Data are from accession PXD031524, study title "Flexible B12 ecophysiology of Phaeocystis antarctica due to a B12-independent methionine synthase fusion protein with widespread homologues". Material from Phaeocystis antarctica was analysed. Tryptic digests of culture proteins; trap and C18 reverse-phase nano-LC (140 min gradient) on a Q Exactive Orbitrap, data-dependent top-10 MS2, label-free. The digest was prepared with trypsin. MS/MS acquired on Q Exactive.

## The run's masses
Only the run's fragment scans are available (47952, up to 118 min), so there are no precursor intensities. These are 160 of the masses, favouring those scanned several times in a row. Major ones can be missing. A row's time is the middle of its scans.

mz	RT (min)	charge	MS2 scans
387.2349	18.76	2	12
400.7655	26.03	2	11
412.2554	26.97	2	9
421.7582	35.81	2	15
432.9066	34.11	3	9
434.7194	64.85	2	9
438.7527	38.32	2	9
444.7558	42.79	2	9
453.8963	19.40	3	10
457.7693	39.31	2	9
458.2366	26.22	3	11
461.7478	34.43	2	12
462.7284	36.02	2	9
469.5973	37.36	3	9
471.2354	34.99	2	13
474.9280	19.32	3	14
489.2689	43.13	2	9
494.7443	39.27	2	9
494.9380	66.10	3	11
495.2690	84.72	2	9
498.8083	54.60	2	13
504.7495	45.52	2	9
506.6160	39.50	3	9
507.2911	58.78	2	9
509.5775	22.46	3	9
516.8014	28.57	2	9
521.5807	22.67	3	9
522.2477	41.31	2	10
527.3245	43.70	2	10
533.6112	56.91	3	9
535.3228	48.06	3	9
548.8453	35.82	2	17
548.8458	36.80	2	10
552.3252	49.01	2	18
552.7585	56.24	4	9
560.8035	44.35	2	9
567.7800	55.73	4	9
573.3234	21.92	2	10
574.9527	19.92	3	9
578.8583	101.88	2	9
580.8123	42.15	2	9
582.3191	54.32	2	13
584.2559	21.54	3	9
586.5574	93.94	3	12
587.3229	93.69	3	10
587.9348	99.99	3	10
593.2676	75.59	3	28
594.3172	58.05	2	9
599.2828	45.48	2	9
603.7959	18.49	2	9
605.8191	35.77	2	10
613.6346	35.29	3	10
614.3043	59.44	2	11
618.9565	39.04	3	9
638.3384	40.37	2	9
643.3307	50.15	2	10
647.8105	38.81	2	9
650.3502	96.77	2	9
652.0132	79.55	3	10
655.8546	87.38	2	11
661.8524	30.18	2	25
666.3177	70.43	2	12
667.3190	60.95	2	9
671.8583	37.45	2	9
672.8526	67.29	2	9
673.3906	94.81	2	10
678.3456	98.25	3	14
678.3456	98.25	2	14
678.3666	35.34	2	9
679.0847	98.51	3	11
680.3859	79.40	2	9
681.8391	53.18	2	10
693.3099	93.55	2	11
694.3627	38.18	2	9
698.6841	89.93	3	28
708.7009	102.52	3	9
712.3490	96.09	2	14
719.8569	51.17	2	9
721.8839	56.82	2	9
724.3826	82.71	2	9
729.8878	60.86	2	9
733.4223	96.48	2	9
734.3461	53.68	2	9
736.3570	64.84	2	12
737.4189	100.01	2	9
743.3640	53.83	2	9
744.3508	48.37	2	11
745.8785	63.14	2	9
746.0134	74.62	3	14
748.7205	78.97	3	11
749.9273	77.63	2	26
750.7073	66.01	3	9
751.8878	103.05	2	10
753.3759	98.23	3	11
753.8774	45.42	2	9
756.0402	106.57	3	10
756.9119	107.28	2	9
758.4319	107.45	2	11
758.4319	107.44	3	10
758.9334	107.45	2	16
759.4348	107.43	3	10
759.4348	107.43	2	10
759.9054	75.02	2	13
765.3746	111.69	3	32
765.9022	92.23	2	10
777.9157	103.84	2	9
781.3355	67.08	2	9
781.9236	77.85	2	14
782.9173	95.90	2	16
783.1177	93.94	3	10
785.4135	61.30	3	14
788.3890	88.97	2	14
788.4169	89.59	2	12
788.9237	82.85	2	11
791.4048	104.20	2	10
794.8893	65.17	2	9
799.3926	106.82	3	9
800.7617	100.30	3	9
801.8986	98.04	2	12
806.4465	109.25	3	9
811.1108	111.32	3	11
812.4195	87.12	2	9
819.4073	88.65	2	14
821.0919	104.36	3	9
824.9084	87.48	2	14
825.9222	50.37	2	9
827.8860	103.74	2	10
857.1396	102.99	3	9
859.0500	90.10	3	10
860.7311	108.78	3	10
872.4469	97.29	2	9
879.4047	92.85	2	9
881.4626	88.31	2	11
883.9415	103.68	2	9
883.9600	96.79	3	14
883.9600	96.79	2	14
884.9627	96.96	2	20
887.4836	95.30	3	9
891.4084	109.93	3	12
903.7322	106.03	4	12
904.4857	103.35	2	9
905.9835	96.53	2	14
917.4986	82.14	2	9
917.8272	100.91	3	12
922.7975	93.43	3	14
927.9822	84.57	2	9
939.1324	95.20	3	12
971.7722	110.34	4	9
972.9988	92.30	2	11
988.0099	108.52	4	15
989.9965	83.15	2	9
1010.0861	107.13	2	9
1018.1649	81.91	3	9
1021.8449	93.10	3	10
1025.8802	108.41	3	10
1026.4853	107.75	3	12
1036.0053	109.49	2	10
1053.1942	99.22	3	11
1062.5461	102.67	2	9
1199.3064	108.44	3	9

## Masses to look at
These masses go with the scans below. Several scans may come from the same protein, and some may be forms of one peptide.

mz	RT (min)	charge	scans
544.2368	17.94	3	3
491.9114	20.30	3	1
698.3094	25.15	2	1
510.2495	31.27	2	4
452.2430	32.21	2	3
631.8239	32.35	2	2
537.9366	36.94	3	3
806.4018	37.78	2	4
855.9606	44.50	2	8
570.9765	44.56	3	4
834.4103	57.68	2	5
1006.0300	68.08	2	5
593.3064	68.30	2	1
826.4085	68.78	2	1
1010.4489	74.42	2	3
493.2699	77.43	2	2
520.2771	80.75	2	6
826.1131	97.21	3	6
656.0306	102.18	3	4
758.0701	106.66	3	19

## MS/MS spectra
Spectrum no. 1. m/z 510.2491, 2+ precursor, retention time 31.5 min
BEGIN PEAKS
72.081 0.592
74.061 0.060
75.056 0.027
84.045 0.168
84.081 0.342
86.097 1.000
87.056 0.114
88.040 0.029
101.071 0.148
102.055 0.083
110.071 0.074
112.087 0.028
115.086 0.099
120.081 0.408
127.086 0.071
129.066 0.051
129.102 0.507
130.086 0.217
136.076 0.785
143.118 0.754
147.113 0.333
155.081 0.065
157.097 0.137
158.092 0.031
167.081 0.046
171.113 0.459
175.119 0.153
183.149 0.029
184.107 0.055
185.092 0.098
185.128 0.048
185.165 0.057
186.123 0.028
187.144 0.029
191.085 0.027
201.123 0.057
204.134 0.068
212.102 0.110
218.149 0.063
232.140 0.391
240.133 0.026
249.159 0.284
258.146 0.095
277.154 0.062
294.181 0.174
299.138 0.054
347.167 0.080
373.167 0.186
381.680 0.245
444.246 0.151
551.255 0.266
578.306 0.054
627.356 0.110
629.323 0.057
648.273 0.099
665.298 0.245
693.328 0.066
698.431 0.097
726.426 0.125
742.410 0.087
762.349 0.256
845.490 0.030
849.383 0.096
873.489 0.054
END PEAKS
Best candidate: GISPNGFDGR
Certainty: confident, 99%
Marked peaks: y1 (175.12), y2 (232.14), y3 (347.17), y5 (551.26), y6 (665.30), y7 (762.35), y7(2+) (381.68), y8 (849.38), b2 (171.11), b3 (258.15), y1-NH3 (158.09), y6-NH3 (648.27), y7-NH3(2+) (373.17), b3-H2O (240.13), a2 (143.12), SP-CO internal (157.10), SP-H2O internal (167.08), PN-CO internal (184.11), SP internal (185.09), IS internal (201.12), PN internal (212.10), imm L/I (86.10), imm N (87.06), imm D (88.04), imm R-NH3 (112.09), imm F (120.08)

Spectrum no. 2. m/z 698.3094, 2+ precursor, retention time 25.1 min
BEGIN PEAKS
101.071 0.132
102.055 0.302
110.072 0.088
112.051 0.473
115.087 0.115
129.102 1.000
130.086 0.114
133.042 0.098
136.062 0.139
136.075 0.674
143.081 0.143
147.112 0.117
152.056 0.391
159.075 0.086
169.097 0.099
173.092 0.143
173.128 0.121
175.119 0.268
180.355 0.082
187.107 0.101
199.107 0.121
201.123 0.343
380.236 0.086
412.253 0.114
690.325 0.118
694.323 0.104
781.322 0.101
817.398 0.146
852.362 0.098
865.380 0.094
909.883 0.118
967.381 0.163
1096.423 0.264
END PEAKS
Best candidate: VSIEDASC[Carbamidomethyl]SSGGAR
Certainty: probable, 90%
Marked peaks: y1 (175.12), y8 (781.32), y9 (852.36), y10 (967.38), y11 (1096.42), b2 (187.11), b2-H2O (169.10), imm E (102.06), imm C(cam) (133.04)

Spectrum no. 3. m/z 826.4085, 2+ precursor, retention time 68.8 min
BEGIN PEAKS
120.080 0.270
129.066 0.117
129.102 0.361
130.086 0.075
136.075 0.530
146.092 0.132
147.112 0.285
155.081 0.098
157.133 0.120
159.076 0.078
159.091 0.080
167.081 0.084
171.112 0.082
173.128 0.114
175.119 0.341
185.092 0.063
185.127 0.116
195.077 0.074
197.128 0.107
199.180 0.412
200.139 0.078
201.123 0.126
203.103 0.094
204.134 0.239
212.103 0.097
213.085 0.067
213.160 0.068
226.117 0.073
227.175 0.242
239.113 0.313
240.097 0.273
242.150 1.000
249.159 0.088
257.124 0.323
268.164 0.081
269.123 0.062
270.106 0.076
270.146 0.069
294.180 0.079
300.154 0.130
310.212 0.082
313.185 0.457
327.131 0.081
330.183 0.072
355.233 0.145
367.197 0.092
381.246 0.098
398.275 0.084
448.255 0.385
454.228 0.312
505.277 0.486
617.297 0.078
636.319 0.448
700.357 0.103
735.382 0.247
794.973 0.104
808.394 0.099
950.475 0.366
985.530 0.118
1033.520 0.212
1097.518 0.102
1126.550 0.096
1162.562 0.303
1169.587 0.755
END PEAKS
Best candidate: AGLALEM[Oxidation]SQVMGPGFK
Certainty: probable, 90%
Marked peaks: y1 (147.11), y2 (294.18), y4 (448.26), y5 (505.28), y6 (636.32), y7 (735.38), y9 (950.48), y10 (1097.52), b2 (129.07), b3 (242.15), b4 (313.19), y1-H2O (129.10), y1-NH3 (130.09), GPG internal (212.10), imm F (120.08)
Probably co-isolated: ILQQPDGSLFVSYGK (2+), giving y2 (204.13), b2 (227.18), b3 (355.23), y3 (367.20), y4 (454.23), y11 (1169.59)

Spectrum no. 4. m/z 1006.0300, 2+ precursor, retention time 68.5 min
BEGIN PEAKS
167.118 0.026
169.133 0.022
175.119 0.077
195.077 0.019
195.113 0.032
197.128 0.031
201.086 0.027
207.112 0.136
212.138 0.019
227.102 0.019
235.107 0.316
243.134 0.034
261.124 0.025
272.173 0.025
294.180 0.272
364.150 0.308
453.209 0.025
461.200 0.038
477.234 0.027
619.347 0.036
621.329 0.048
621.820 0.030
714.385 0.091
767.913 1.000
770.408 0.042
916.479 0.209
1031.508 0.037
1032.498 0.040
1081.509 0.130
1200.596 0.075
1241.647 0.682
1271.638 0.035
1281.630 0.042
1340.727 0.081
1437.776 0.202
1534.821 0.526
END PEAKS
Best candidate: YAELPPVPIDTTPQATAAR
Certainty: confident, 99%
Marked peaks: y1 (175.12), y7 (714.39), y9 (916.48), y10 (1031.51), y12 (1241.65), y12(2+) (621.33), y13 (1340.73), y14 (1437.78), y15 (1534.82), y15(2+) (767.91), b2 (235.11), b3 (364.15), b4 (477.23), b7 (770.41), a2 (207.11), PP-CO internal (167.12), PV-CO internal (169.13), PP internal (195.11), PV internal (197.13), AE internal (201.09), EL internal (243.13), PPV internal (294.18), PPVPID internal (619.35)

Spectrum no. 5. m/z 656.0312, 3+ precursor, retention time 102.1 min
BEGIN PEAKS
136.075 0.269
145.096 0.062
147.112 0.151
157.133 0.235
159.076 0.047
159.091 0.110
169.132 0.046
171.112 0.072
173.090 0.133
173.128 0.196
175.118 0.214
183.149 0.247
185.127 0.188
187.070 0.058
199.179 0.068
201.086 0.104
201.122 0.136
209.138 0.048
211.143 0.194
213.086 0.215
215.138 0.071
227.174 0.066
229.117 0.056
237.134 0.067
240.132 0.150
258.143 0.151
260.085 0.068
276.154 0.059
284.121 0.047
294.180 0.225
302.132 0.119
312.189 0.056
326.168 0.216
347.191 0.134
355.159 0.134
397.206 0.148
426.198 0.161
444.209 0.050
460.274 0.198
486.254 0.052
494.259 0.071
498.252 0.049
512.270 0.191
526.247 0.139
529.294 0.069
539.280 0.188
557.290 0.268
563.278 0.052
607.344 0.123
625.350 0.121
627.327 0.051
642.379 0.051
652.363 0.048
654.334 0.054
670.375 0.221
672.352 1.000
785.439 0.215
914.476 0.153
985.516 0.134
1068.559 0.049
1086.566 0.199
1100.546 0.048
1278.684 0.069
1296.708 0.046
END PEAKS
Best candidate: LADGSLIPLTAEIPDLAEK
Certainty: confident, 99%
Marked peaks: y1 (147.11), y2 (276.15), y3 (347.19), y4 (460.27), y6 (672.35), y7 (785.44), y8 (914.48), y9 (985.52), y10 (1086.57), y12 (1296.71), b2 (185.13), b5 (444.21), b6 (557.29), b7 (670.38), y2-H2O (258.14), y6-H2O (654.33), y10-H2O (1068.56), y12-H2O (1278.68), b5-H2O (426.20), b6-H2O (539.28), b7-H2O (652.36), a2 (157.13), a6 (529.29), a7 (642.38), TA-CO internal (145.10), AD-CO internal (159.08), TA internal (173.09), SL-CO internal (173.13), IP-CO internal (183.15), AD internal (187.07), LI-CO internal (199.18), AE internal (201.09), SL internal (201.12), IP internal (211.14), PD internal (213.09), LT internal (215.14), LI internal (227.17), DL internal (229.12), DGS internal (260.09), TAE-H2O internal (284.12), PLT-H2O internal (294.18), TAE internal (302.13), PLT internal (312.19), IPD internal (326.17), PDLA internal (397.21), PLTAE internal (512.27), PDLAE internal (526.25), PLTAEI internal (625.35)

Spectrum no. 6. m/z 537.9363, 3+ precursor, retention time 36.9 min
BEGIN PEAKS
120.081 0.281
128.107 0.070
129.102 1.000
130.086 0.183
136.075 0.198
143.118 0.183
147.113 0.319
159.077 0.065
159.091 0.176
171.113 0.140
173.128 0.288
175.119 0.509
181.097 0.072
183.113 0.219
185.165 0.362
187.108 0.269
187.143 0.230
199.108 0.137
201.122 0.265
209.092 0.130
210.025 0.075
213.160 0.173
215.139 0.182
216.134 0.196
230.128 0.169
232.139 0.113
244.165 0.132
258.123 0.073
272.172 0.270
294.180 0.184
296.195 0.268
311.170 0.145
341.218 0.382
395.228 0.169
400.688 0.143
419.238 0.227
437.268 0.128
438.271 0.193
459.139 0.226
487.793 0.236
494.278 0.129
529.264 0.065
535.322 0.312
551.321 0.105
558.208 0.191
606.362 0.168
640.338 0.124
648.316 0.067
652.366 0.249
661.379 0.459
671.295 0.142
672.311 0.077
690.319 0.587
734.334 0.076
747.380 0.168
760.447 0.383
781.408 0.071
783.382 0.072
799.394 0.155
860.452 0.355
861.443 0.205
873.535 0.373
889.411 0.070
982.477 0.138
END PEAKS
Best candidate: SKIEM[Oxidation]EPETGVTFK
Certainty: confident, 99%
Marked peaks: y1 (147.11), y2 (294.18), y3 (395.23), y5 (551.32), y6 (652.37), y7 (781.41), b2 (216.13), b6 (734.33), y1-H2O (129.10), y1-NH3 (130.09), y8-H2O (860.45), y12-NH3(2+) (690.32), b2-NH3 (199.11), imm F (120.08)

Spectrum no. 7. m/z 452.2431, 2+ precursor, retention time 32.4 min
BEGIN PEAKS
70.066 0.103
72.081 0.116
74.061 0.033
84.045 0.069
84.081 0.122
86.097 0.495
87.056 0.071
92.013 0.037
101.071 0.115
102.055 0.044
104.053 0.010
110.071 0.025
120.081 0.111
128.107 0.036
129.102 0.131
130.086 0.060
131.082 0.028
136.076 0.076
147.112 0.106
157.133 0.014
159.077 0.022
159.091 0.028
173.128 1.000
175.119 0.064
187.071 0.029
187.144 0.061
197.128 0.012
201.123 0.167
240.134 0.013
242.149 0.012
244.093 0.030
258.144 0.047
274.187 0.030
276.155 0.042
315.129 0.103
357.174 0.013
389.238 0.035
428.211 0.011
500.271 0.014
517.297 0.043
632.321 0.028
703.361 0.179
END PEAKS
Best candidate: SLADQLEK
Certainty: confident, 99%
Marked peaks: y1 (147.11), y2 (276.16), y3 (389.24), y4 (517.30), y5 (632.32), y6 (703.36), b2 (201.12), y1-H2O (129.10), y1-NH3 (130.09), y2-H2O (258.14), y4-NH3 (500.27), a2 (173.13), AD-CO internal (159.08), AD internal (187.07), QL internal (242.15), DQ internal (244.09), ADQ internal (315.13), DQL internal (357.17), LADQ internal (428.21), imm E-H2O (84.05), imm K-NH3 (84.08), imm L/I (86.10), imm Q (101.07), imm E (102.06)

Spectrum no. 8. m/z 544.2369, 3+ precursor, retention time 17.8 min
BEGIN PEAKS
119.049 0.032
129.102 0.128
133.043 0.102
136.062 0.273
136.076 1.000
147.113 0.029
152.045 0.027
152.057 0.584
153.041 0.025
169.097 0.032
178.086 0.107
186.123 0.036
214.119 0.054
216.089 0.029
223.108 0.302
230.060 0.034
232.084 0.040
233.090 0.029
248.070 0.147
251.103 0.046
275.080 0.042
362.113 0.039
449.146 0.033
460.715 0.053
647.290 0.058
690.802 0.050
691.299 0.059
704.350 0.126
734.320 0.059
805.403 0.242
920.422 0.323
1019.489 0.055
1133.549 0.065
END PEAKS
Best candidate: YSSC[Carbamidomethyl]NVDTSGRPC[Carbamidomethyl]K
Certainty: confident, 99%
Marked peaks: y1 (147.11), y6 (704.35), y7 (805.40), y8 (920.42), y8(2+) (460.72), y9 (1019.49), y10 (1133.55), y11(2+) (647.29), y12(2+) (690.80), y13(2+) (734.32), b2 (251.10), y1-H2O (129.10), b2-H2O (233.09), a2 (223.11), NV-CO internal (186.12), NV internal (214.12), SC[Carbamidomethyl]-H2O internal (230.06), SC[Carbamidomethyl] internal (248.07), C[Carbamidomethyl]N internal (275.08), SC[Carbamidomethyl]N internal (362.11), SSC[Carbamidomethyl]N internal (449.15), imm C(cam) (133.04), imm Y (136.08), y12(2+) iso1 (691.30)

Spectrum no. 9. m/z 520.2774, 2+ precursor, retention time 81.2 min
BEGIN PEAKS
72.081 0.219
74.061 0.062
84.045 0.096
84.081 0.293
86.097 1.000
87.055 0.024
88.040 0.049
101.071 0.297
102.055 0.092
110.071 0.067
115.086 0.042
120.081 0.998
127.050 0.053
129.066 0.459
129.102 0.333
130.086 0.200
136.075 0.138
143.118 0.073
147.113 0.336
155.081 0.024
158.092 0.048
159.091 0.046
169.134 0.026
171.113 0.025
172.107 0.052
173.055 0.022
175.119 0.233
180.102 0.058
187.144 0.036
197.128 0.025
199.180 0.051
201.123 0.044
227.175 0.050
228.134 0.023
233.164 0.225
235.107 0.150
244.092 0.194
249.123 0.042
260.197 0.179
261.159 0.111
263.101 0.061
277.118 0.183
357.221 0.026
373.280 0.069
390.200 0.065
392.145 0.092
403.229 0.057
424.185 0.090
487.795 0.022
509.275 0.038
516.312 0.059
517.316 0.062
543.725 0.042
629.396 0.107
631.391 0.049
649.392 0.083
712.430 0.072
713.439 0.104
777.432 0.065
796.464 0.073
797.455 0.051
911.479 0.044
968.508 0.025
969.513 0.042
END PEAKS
Best candidate: AGDFEFLIK
Certainty: confident, 99%
Marked peaks: y1 (147.11), y2 (260.20), y3 (373.28), y5 (649.39), y6 (796.46), y7 (911.48), y8 (968.51), b2 (129.07), b3 (244.09), y1-H2O (129.10), y1-NH3 (130.09), a2 (101.07), GD internal (173.06), LI-CO internal (199.18), LI internal (227.18), FL-CO internal (233.16), DF-CO internal (235.11), FE-CO internal (249.12), FL internal (261.16), DF internal (263.10), FE internal (277.12), EFL internal (390.20), DFE internal (392.15), FEF internal (424.19), imm E-H2O (84.05), imm K-NH3 (84.08), imm L/I (86.10), imm D (88.04), imm E (102.06), imm F (120.08)

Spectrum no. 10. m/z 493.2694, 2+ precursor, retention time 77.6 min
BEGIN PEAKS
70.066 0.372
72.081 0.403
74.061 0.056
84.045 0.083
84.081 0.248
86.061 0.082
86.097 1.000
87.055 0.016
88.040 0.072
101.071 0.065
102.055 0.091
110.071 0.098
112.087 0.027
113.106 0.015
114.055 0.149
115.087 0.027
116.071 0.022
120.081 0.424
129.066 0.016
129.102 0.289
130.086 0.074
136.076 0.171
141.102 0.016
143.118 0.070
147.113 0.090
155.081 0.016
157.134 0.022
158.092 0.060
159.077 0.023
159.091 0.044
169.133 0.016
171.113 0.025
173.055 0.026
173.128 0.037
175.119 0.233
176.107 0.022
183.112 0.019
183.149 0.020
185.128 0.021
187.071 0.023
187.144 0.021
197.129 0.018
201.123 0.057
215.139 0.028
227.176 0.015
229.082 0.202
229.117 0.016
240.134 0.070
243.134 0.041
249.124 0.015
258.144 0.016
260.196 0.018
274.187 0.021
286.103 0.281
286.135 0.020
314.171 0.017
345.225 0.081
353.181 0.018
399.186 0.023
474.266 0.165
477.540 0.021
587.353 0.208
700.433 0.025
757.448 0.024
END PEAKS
Best candidate: [Acetyl]-ADGLLEAVR
Certainty: confident, 99%
Marked peaks: y1 (175.12), y2 (274.19), y3 (345.23), y4 (474.27), y5 (587.35), y6 (700.43), y7 (757.45), b1 (114.06), b2 (229.08), b3 (286.10), b4 (399.19), y1-NH3 (158.09), a1 (86.06), GL-CO internal (143.12), GL internal (171.11), DG internal (173.06), LE-CO internal (215.14), LL internal (227.18), LE internal (243.13), LEA internal (314.17), imm V (72.08), imm E-H2O (84.05), imm L/I (86.10), imm D (88.04), imm E (102.06), imm R-NH3 (112.09)

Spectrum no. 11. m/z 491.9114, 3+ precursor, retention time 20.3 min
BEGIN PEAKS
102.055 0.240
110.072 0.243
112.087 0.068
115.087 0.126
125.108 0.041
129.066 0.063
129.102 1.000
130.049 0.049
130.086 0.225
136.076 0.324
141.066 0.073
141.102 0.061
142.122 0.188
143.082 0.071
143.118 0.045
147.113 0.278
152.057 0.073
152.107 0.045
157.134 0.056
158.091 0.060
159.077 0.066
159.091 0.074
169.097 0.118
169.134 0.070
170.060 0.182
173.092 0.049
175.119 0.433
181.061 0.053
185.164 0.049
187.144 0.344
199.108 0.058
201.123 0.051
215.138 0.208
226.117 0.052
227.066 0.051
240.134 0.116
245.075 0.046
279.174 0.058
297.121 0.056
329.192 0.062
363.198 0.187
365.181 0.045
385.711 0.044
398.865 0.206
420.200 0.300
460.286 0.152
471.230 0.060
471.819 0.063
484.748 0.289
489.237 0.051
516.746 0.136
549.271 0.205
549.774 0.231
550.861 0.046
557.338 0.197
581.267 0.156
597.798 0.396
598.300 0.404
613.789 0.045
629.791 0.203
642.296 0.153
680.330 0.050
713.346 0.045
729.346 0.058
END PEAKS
Best candidate: LTPEM[Oxidation]RPPGDTSR isolated at M+1
Certainty: probable, 95%
Marked peaks: y1 (175.12), y3 (363.20), y7 (729.35), y7(2+) (365.18), y9(2+) (516.75), y10(2+) (581.27), y11(2+) (629.79), y11(3+) (420.20), y12(2+) (680.33), b2 (215.14), y1-NH3 (158.09), y9-CH4SO(2+) (484.75), y10-CH4SO(2+) (549.27), y11-CH4SO(2+) (597.80), a2 (187.14), imm E (102.06), imm R-NH3 (112.09), y10-CH4SO(2+) iso1 (549.77), y11-CH4SO(2+) iso1 (598.30)

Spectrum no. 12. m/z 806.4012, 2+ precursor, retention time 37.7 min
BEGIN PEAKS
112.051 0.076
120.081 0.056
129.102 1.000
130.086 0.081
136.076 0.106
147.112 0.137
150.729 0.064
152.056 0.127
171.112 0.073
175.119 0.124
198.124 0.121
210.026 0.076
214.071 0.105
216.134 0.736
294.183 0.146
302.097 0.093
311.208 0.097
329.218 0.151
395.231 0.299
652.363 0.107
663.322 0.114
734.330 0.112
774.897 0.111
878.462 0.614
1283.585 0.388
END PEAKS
Same neutral mass as scan 6, in a different charge state. The peaks in common include that scan's b2, b6, y1, y2, y3 and y6.
Best candidate: SKIEM[Oxidation]EPETGVTFK
Certainty: confident, 99%
Marked peaks: y1 (147.11), y2 (294.18), y3 (395.23), y6 (652.36), y8 (878.46), y11 (1283.59), b2 (216.13), b3 (329.22), b6 (734.33), y1-H2O (129.10), y1-NH3 (130.09), b2-H2O (198.12), b3-H2O (311.21), imm F (120.08)

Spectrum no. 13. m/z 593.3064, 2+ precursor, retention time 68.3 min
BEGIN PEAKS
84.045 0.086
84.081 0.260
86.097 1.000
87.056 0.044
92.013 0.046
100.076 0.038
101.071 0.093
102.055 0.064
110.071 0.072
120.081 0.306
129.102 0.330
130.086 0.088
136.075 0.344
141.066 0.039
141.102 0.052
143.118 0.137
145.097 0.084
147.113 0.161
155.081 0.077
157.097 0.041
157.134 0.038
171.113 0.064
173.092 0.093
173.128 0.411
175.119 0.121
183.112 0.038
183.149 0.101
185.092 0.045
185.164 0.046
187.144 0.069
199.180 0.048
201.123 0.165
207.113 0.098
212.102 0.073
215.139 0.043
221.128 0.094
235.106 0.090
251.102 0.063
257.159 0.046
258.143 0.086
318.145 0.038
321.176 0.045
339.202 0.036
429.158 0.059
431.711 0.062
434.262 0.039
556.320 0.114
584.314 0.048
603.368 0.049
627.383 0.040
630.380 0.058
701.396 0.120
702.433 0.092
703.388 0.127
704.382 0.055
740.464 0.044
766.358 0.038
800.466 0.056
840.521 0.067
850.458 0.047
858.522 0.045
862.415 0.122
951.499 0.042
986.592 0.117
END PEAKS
Best candidate: YATFFGPNIR
Certainty: confident, 99%
Marked peaks: y1 (175.12), y5 (556.32), y6 (703.39), y7 (850.46), y8 (951.50), b2 (235.11), b3-H2O (318.15), b7-H2O (766.36), a2 (207.11), imm L/I (86.10), imm N (87.06), imm F (120.08), imm Y (136.08)

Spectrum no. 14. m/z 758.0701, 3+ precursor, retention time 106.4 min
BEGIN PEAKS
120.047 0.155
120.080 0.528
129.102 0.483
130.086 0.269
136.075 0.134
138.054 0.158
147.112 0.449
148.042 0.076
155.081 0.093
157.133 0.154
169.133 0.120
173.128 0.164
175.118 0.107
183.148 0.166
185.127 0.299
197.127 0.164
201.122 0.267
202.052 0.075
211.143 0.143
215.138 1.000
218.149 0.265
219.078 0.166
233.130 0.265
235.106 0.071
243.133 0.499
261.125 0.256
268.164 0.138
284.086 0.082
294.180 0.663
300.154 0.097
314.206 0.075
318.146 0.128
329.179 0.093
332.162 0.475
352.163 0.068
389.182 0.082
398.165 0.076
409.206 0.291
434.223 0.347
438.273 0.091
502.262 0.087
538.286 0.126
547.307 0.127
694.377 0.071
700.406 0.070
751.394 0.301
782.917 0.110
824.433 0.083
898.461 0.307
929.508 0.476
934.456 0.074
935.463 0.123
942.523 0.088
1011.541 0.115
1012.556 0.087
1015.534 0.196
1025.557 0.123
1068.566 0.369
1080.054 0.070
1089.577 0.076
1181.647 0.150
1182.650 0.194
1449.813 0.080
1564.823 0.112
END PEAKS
Best candidate: none found
Seems to contain ions of: LAM[Oxidation]IGIFGFLAESK (2+), giving y1 (147.11), b2 (185.13), b3 (332.16), y4 (434.22), y5 (547.31), y6 (694.38), y7 (751.39), y8 (898.46), y10 (1068.57)

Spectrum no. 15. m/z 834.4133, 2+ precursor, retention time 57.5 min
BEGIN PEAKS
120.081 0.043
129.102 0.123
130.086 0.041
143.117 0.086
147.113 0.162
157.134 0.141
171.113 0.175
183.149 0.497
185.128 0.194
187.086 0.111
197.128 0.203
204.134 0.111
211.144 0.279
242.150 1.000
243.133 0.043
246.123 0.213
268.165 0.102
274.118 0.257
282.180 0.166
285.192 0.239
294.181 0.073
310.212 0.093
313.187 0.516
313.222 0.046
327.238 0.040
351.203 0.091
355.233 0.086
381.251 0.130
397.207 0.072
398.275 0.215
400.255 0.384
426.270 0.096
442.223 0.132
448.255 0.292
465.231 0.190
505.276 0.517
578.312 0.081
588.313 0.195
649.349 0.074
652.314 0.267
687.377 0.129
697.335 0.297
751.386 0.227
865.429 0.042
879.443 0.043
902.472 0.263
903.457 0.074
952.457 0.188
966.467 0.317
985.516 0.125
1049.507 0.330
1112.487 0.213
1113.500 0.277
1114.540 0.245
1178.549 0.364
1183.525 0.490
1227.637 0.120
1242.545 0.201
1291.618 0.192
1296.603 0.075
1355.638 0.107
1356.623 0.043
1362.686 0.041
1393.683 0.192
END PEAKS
Against scan 3, this peptide measures about 16.01 Da heavier. Shared peaks include that scan's b3, b4, y1, y2, y4 and y5. Moved by the same mass: scan 3's y6 to 652.31, y7 to 751.39, y9 to 966.47.
Best candidate: AGLALEM[Oxidation]SQVM[Oxidation]GPGFK
Certainty: confident, 99%
Marked peaks: y1 (147.11), y2 (294.18), y3 (351.20), y4 (448.26), y5 (505.28), y6 (652.31), y7 (751.39), y8 (879.44), y9 (966.47), y10 (1113.50), y11 (1242.55), y12 (1355.64), b3 (242.15), b4 (313.19), b5 (426.27), y1-H2O (129.10), y1-NH3 (130.09), y6-CH4SO (588.31), y9-CH4SO (902.47), y10-CH4SO (1049.51), y11-CH4SO (1178.55), b14-H2O (1356.62), a4 (285.19), a5 (398.28), GLAL internal (355.23), imm F (120.08)

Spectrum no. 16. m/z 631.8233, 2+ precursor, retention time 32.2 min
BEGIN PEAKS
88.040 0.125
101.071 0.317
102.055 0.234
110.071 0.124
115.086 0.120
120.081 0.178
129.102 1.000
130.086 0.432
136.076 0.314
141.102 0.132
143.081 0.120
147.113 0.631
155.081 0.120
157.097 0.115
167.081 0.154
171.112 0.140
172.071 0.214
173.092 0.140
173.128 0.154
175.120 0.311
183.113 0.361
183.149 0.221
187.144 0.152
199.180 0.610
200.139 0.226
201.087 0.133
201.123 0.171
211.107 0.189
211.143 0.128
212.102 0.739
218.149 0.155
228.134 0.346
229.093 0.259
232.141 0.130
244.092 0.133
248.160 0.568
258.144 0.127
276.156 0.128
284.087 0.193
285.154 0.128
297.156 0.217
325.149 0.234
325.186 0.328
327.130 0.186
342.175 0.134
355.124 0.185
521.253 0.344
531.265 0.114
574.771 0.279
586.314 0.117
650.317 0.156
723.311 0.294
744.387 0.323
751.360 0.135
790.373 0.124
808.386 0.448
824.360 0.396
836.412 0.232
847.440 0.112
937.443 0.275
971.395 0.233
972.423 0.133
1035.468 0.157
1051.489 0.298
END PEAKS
Best candidate: LNGGLGTGM[Oxidation]GLEK
Certainty: confident, 99%
Marked peaks: y1 (147.11), y2 (276.16), y6 (650.32), y7 (751.36), y8 (808.39), b2 (228.13), b3 (285.15), b4 (342.18), y1-H2O (129.10), y1-NH3 (130.09), y2-H2O (258.14), y6-CH4SO (586.31), y8-CH4SO (744.39), y8-H2O (790.37), b2-NH3 (211.11), b4-NH3 (325.15), a2 (200.14), NGG internal (229.09), imm E (102.06)
Probably co-isolated: IPNLTSDGTDTK (2+), giving b2 (211.14), y2 (248.16), b3 (325.19), y5 (521.25), y7 (723.31), y8 (824.36), y9 (937.44), y10 (1051.49)

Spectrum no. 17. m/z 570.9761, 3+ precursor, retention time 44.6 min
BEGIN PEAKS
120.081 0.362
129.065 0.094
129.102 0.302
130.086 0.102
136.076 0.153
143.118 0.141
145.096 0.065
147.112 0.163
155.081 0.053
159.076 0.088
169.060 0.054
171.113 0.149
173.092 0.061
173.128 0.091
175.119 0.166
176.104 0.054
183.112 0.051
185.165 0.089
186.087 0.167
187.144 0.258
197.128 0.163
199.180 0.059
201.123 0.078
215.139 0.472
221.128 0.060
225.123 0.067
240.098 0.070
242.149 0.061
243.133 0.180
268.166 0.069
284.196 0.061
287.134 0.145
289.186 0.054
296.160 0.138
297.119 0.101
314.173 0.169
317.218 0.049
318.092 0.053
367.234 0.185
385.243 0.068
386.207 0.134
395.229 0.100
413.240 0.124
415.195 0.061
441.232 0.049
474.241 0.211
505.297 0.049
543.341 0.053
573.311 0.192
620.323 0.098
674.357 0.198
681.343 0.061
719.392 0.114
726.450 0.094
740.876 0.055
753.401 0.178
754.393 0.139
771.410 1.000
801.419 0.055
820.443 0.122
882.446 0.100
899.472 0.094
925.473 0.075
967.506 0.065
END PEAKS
Best candidate: ELAVITGQQPTVNNAR
Certainty: confident, 99%
Marked peaks: y1 (175.12), y4 (474.24), y5 (573.31), y6 (674.36), y7 (771.41), y7(2+) (386.21), y8 (899.47), b2 (243.13), b3 (314.17), b4 (413.24), y7-H2O (753.40), y8-NH3 (882.45), y8-H2O(2+) (441.23), b2-H2O (225.12), b3-H2O (296.16), b4-H2O (395.23), a2 (215.14), a4 (385.24), AV-CO internal (143.12), TG internal (159.08), AV internal (171.11), TV-CO internal (173.13), TV-H2O internal (183.11), GQ internal (186.09), TV internal (201.12), LAV internal (284.20), TGQ internal (287.13), TGQQ internal (415.20)

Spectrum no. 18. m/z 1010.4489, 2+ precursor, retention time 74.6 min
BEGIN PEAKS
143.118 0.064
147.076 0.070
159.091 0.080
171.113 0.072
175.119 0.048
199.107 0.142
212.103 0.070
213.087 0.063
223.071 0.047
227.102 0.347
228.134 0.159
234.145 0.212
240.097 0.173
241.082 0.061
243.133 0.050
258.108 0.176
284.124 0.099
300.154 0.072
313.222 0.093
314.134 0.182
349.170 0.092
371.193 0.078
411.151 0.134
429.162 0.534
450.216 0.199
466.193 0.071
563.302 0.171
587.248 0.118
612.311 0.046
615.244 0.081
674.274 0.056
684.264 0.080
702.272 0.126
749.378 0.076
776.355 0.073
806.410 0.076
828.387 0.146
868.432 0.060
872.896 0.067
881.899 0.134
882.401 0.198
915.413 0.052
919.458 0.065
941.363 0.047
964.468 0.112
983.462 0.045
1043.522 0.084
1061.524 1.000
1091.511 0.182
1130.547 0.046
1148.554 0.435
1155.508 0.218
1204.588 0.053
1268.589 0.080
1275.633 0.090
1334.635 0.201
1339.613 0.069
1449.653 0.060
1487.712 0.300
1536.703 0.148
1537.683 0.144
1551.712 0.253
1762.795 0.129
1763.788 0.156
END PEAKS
Best candidate: EQPESDWSPGTGWLTDSK
Certainty: confident, 99%
Marked peaks: y2 (234.15), y3 (349.17), y4 (450.22), y5 (563.30), y6 (749.38), y7 (806.41), y9 (964.47), y10 (1061.52), y11 (1148.55), y12 (1334.64), y13 (1449.65), y14 (1536.70), y16 (1762.80), y16(2+) (881.90), b2 (258.11), y10-H2O (1043.52), y11-H2O (1130.55), y16-H2O(2+) (872.90), b2-H2O (240.10), b2-NH3 (241.08), b4-H2O (466.19), b8-H2O (941.36), PE-CO internal (199.11), PE internal (227.10), PES internal (314.13), PESD internal (429.16), PGTGWL internal (612.31), PESDW internal (615.24), PESDWS internal (702.27), imm W (159.09), y16(2+) iso1 (882.40), y16 iso1 (1763.79)

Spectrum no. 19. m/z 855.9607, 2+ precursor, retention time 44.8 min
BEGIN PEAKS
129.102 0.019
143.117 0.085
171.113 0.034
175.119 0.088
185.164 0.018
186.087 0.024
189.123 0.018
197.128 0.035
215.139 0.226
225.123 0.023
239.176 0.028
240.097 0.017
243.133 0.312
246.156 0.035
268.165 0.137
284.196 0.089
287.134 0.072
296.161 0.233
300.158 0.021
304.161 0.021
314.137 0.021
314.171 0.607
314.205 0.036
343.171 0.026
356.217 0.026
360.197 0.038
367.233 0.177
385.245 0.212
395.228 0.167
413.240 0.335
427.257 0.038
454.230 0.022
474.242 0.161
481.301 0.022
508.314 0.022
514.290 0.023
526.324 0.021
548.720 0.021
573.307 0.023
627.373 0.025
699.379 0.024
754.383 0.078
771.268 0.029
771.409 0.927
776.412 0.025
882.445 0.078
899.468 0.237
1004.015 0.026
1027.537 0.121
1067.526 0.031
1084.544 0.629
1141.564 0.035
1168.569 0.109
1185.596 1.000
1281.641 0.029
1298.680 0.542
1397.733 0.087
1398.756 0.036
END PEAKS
Same neutral mass as scan 17, at another charge and at about the same time. The peaks in common include scan 17's b2, b3, b4, y1, y4, y5, y7 and y8.
Best candidate: ELAVITGQQPTVNNAR
Certainty: confident, 99%
Marked peaks: y1 (175.12), y2 (246.16), y3 (360.20), y4 (474.24), y5 (573.31), y7 (771.41), y8 (899.47), y10 (1084.54), y11 (1185.60), y12 (1298.68), y13(2+) (699.38), b2 (243.13), b3 (314.17), b4 (413.24), b5 (526.32), b6 (627.37), y3-NH3 (343.17), y7-NH3 (754.38), y8-NH3 (882.45), y10-NH3 (1067.53), y11-NH3 (1168.57), b2-H2O (225.12), b3-H2O (296.16), b4-H2O (395.23), b5-H2O (508.31), a2 (215.14), a4 (385.25), AV-CO internal (143.12), AV internal (171.11), GQ internal (186.09), LAV internal (284.20), TGQ internal (287.13), VIT internal (314.21)

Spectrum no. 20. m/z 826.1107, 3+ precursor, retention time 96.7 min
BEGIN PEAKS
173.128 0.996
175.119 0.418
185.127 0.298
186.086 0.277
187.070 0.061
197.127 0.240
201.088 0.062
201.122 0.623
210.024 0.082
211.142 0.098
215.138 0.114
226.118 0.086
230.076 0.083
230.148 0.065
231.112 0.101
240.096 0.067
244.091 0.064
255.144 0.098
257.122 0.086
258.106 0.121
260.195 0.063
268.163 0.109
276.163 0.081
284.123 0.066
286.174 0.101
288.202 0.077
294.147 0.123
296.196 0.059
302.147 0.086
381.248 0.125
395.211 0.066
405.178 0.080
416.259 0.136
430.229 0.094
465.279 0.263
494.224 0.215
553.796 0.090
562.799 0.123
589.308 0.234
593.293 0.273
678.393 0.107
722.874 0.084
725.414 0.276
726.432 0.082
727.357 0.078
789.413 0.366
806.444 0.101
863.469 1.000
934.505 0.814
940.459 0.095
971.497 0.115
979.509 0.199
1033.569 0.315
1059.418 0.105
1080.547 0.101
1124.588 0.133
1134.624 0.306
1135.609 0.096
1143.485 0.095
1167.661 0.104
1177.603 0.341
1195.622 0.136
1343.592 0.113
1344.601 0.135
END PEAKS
Best candidate: AITIKPADGAADAFTVAGQYVQIR
Certainty: confident, 99%
Marked peaks: y1 (175.12), y2 (288.20), y3 (416.26), y5 (678.39), y6 (806.44), y7 (863.47), y8 (934.51), y9 (1033.57), y10 (1134.62), b2 (185.13), b3 (286.17), b12 (1124.59), b12(2+) (562.80), b13 (1195.62), y6-NH3 (789.41), y6-NH3(2+) (395.21), b3-H2O (268.16), b4-H2O (381.25), b12-H2O(2+) (553.80), b13-H2O (1177.60), b13-H2O(2+) (589.31), TV-CO internal (173.13), GQ internal (186.09), AD internal (187.07), IT-H2O internal (197.13), TV internal (201.12), IT internal (215.14), ADG internal (244.09), AGQ internal (257.12), AAD internal (258.11), PAD internal (284.12)

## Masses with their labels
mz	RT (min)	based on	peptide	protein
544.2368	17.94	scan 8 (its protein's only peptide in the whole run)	YSSC[Carbamidomethyl]NVDTSGRPC[Carbamidomethyl]K	Uncharacterized protein (A0A6T7NR04) (rests on one peptide)
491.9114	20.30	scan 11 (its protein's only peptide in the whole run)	LTPEM[Oxidation]RPPGDTSR isolated at M+1	30S ribosomal protein S9, chloroplastic (A0A7S0I698) (rests on one peptide)
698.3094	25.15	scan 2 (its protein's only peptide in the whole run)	VSIEDASC[Carbamidomethyl]SSGGAR	Tyrosine-protein kinase ephrin type A/B receptor-like domain-containing protein (A0A7S0HQ72) (rests on one peptide)
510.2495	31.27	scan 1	GISPNGFDGR	rpl5
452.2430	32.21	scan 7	SLADQLEK	rps3
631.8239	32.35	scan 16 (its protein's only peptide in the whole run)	LNGGLGTGM[Oxidation]GLEK	UTP--glucose-1-phosphate uridylyltransferase (A0A7S0EGG7) (rests on one peptide)
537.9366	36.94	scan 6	SKIEM[Oxidation]EPETGVTFK	ATPase AAA-type core domain-containing protein (A0A7S0EGD0)
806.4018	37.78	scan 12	SKIEM[Oxidation]EPETGVTFK	ATPase AAA-type core domain-containing protein (A0A7S0EGD0)
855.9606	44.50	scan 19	ELAVITGQQPTVNNAR	rpl5
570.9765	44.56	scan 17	ELAVITGQQPTVNNAR	rpl5
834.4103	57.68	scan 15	AGLALEM[Oxidation]SQVM[Oxidation]GPGFK	FAD-binding FR-type domain-containing protein (A0A7S0I6K3)
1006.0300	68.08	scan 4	YAELPPVPIDTTPQATAAR	Uncharacterized protein (A0A7S0DVM9)
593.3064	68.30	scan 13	YATFFGPNIR	Uncharacterized protein (A0A7S0DVM9)
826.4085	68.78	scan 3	AGLALEM[Oxidation]SQVMGPGFK	FAD-binding FR-type domain-containing protein (A0A7S0I6K3)
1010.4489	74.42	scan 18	EQPESDWSPGTGWLTDSK	FAD-binding FR-type domain-containing protein (A0A7S0I6K3)
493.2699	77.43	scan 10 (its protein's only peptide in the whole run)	[Acetyl]-ADGLLEAVR	FAD linked oxidase N-terminal domain-containing protein (A0A7S0HVH6) (rests on one peptide)
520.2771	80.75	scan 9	AGDFEFLIK	FAD-binding FR-type domain-containing protein (A0A7S0I6K3)
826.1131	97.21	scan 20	AITIKPADGAADAFTVAGQYVQIR	FAD-binding FR-type domain-containing protein (A0A7S0I6K3)
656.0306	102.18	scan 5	LADGSLIPLTAEIPDLAEK	Uncharacterized protein (A0A7S0DVM9)
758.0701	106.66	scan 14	unknown	-

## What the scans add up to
- Scans 1, 17 and 19: 2 peptides of Ribosomal protein L5 (rpl5, G9FI73). These scans cover residues 57-72 and 117-126 of its 181 residues.
- Scans 3, 9, 15, 18 and 20: 4 peptides of FAD-binding FR-type domain-containing protein (PANT1444_LOCUS22166, A0A7S0I6K3). These scans cover residues 72-95 and 114-156 of its 285 residues.
- Scans 4, 5 and 13: 3 peptides of Uncharacterized protein (PANT1444_LOCUS461, A0A7S0DVM9). These scans cover residues 127-145, 225-234 and 266-284 of its 293 residues.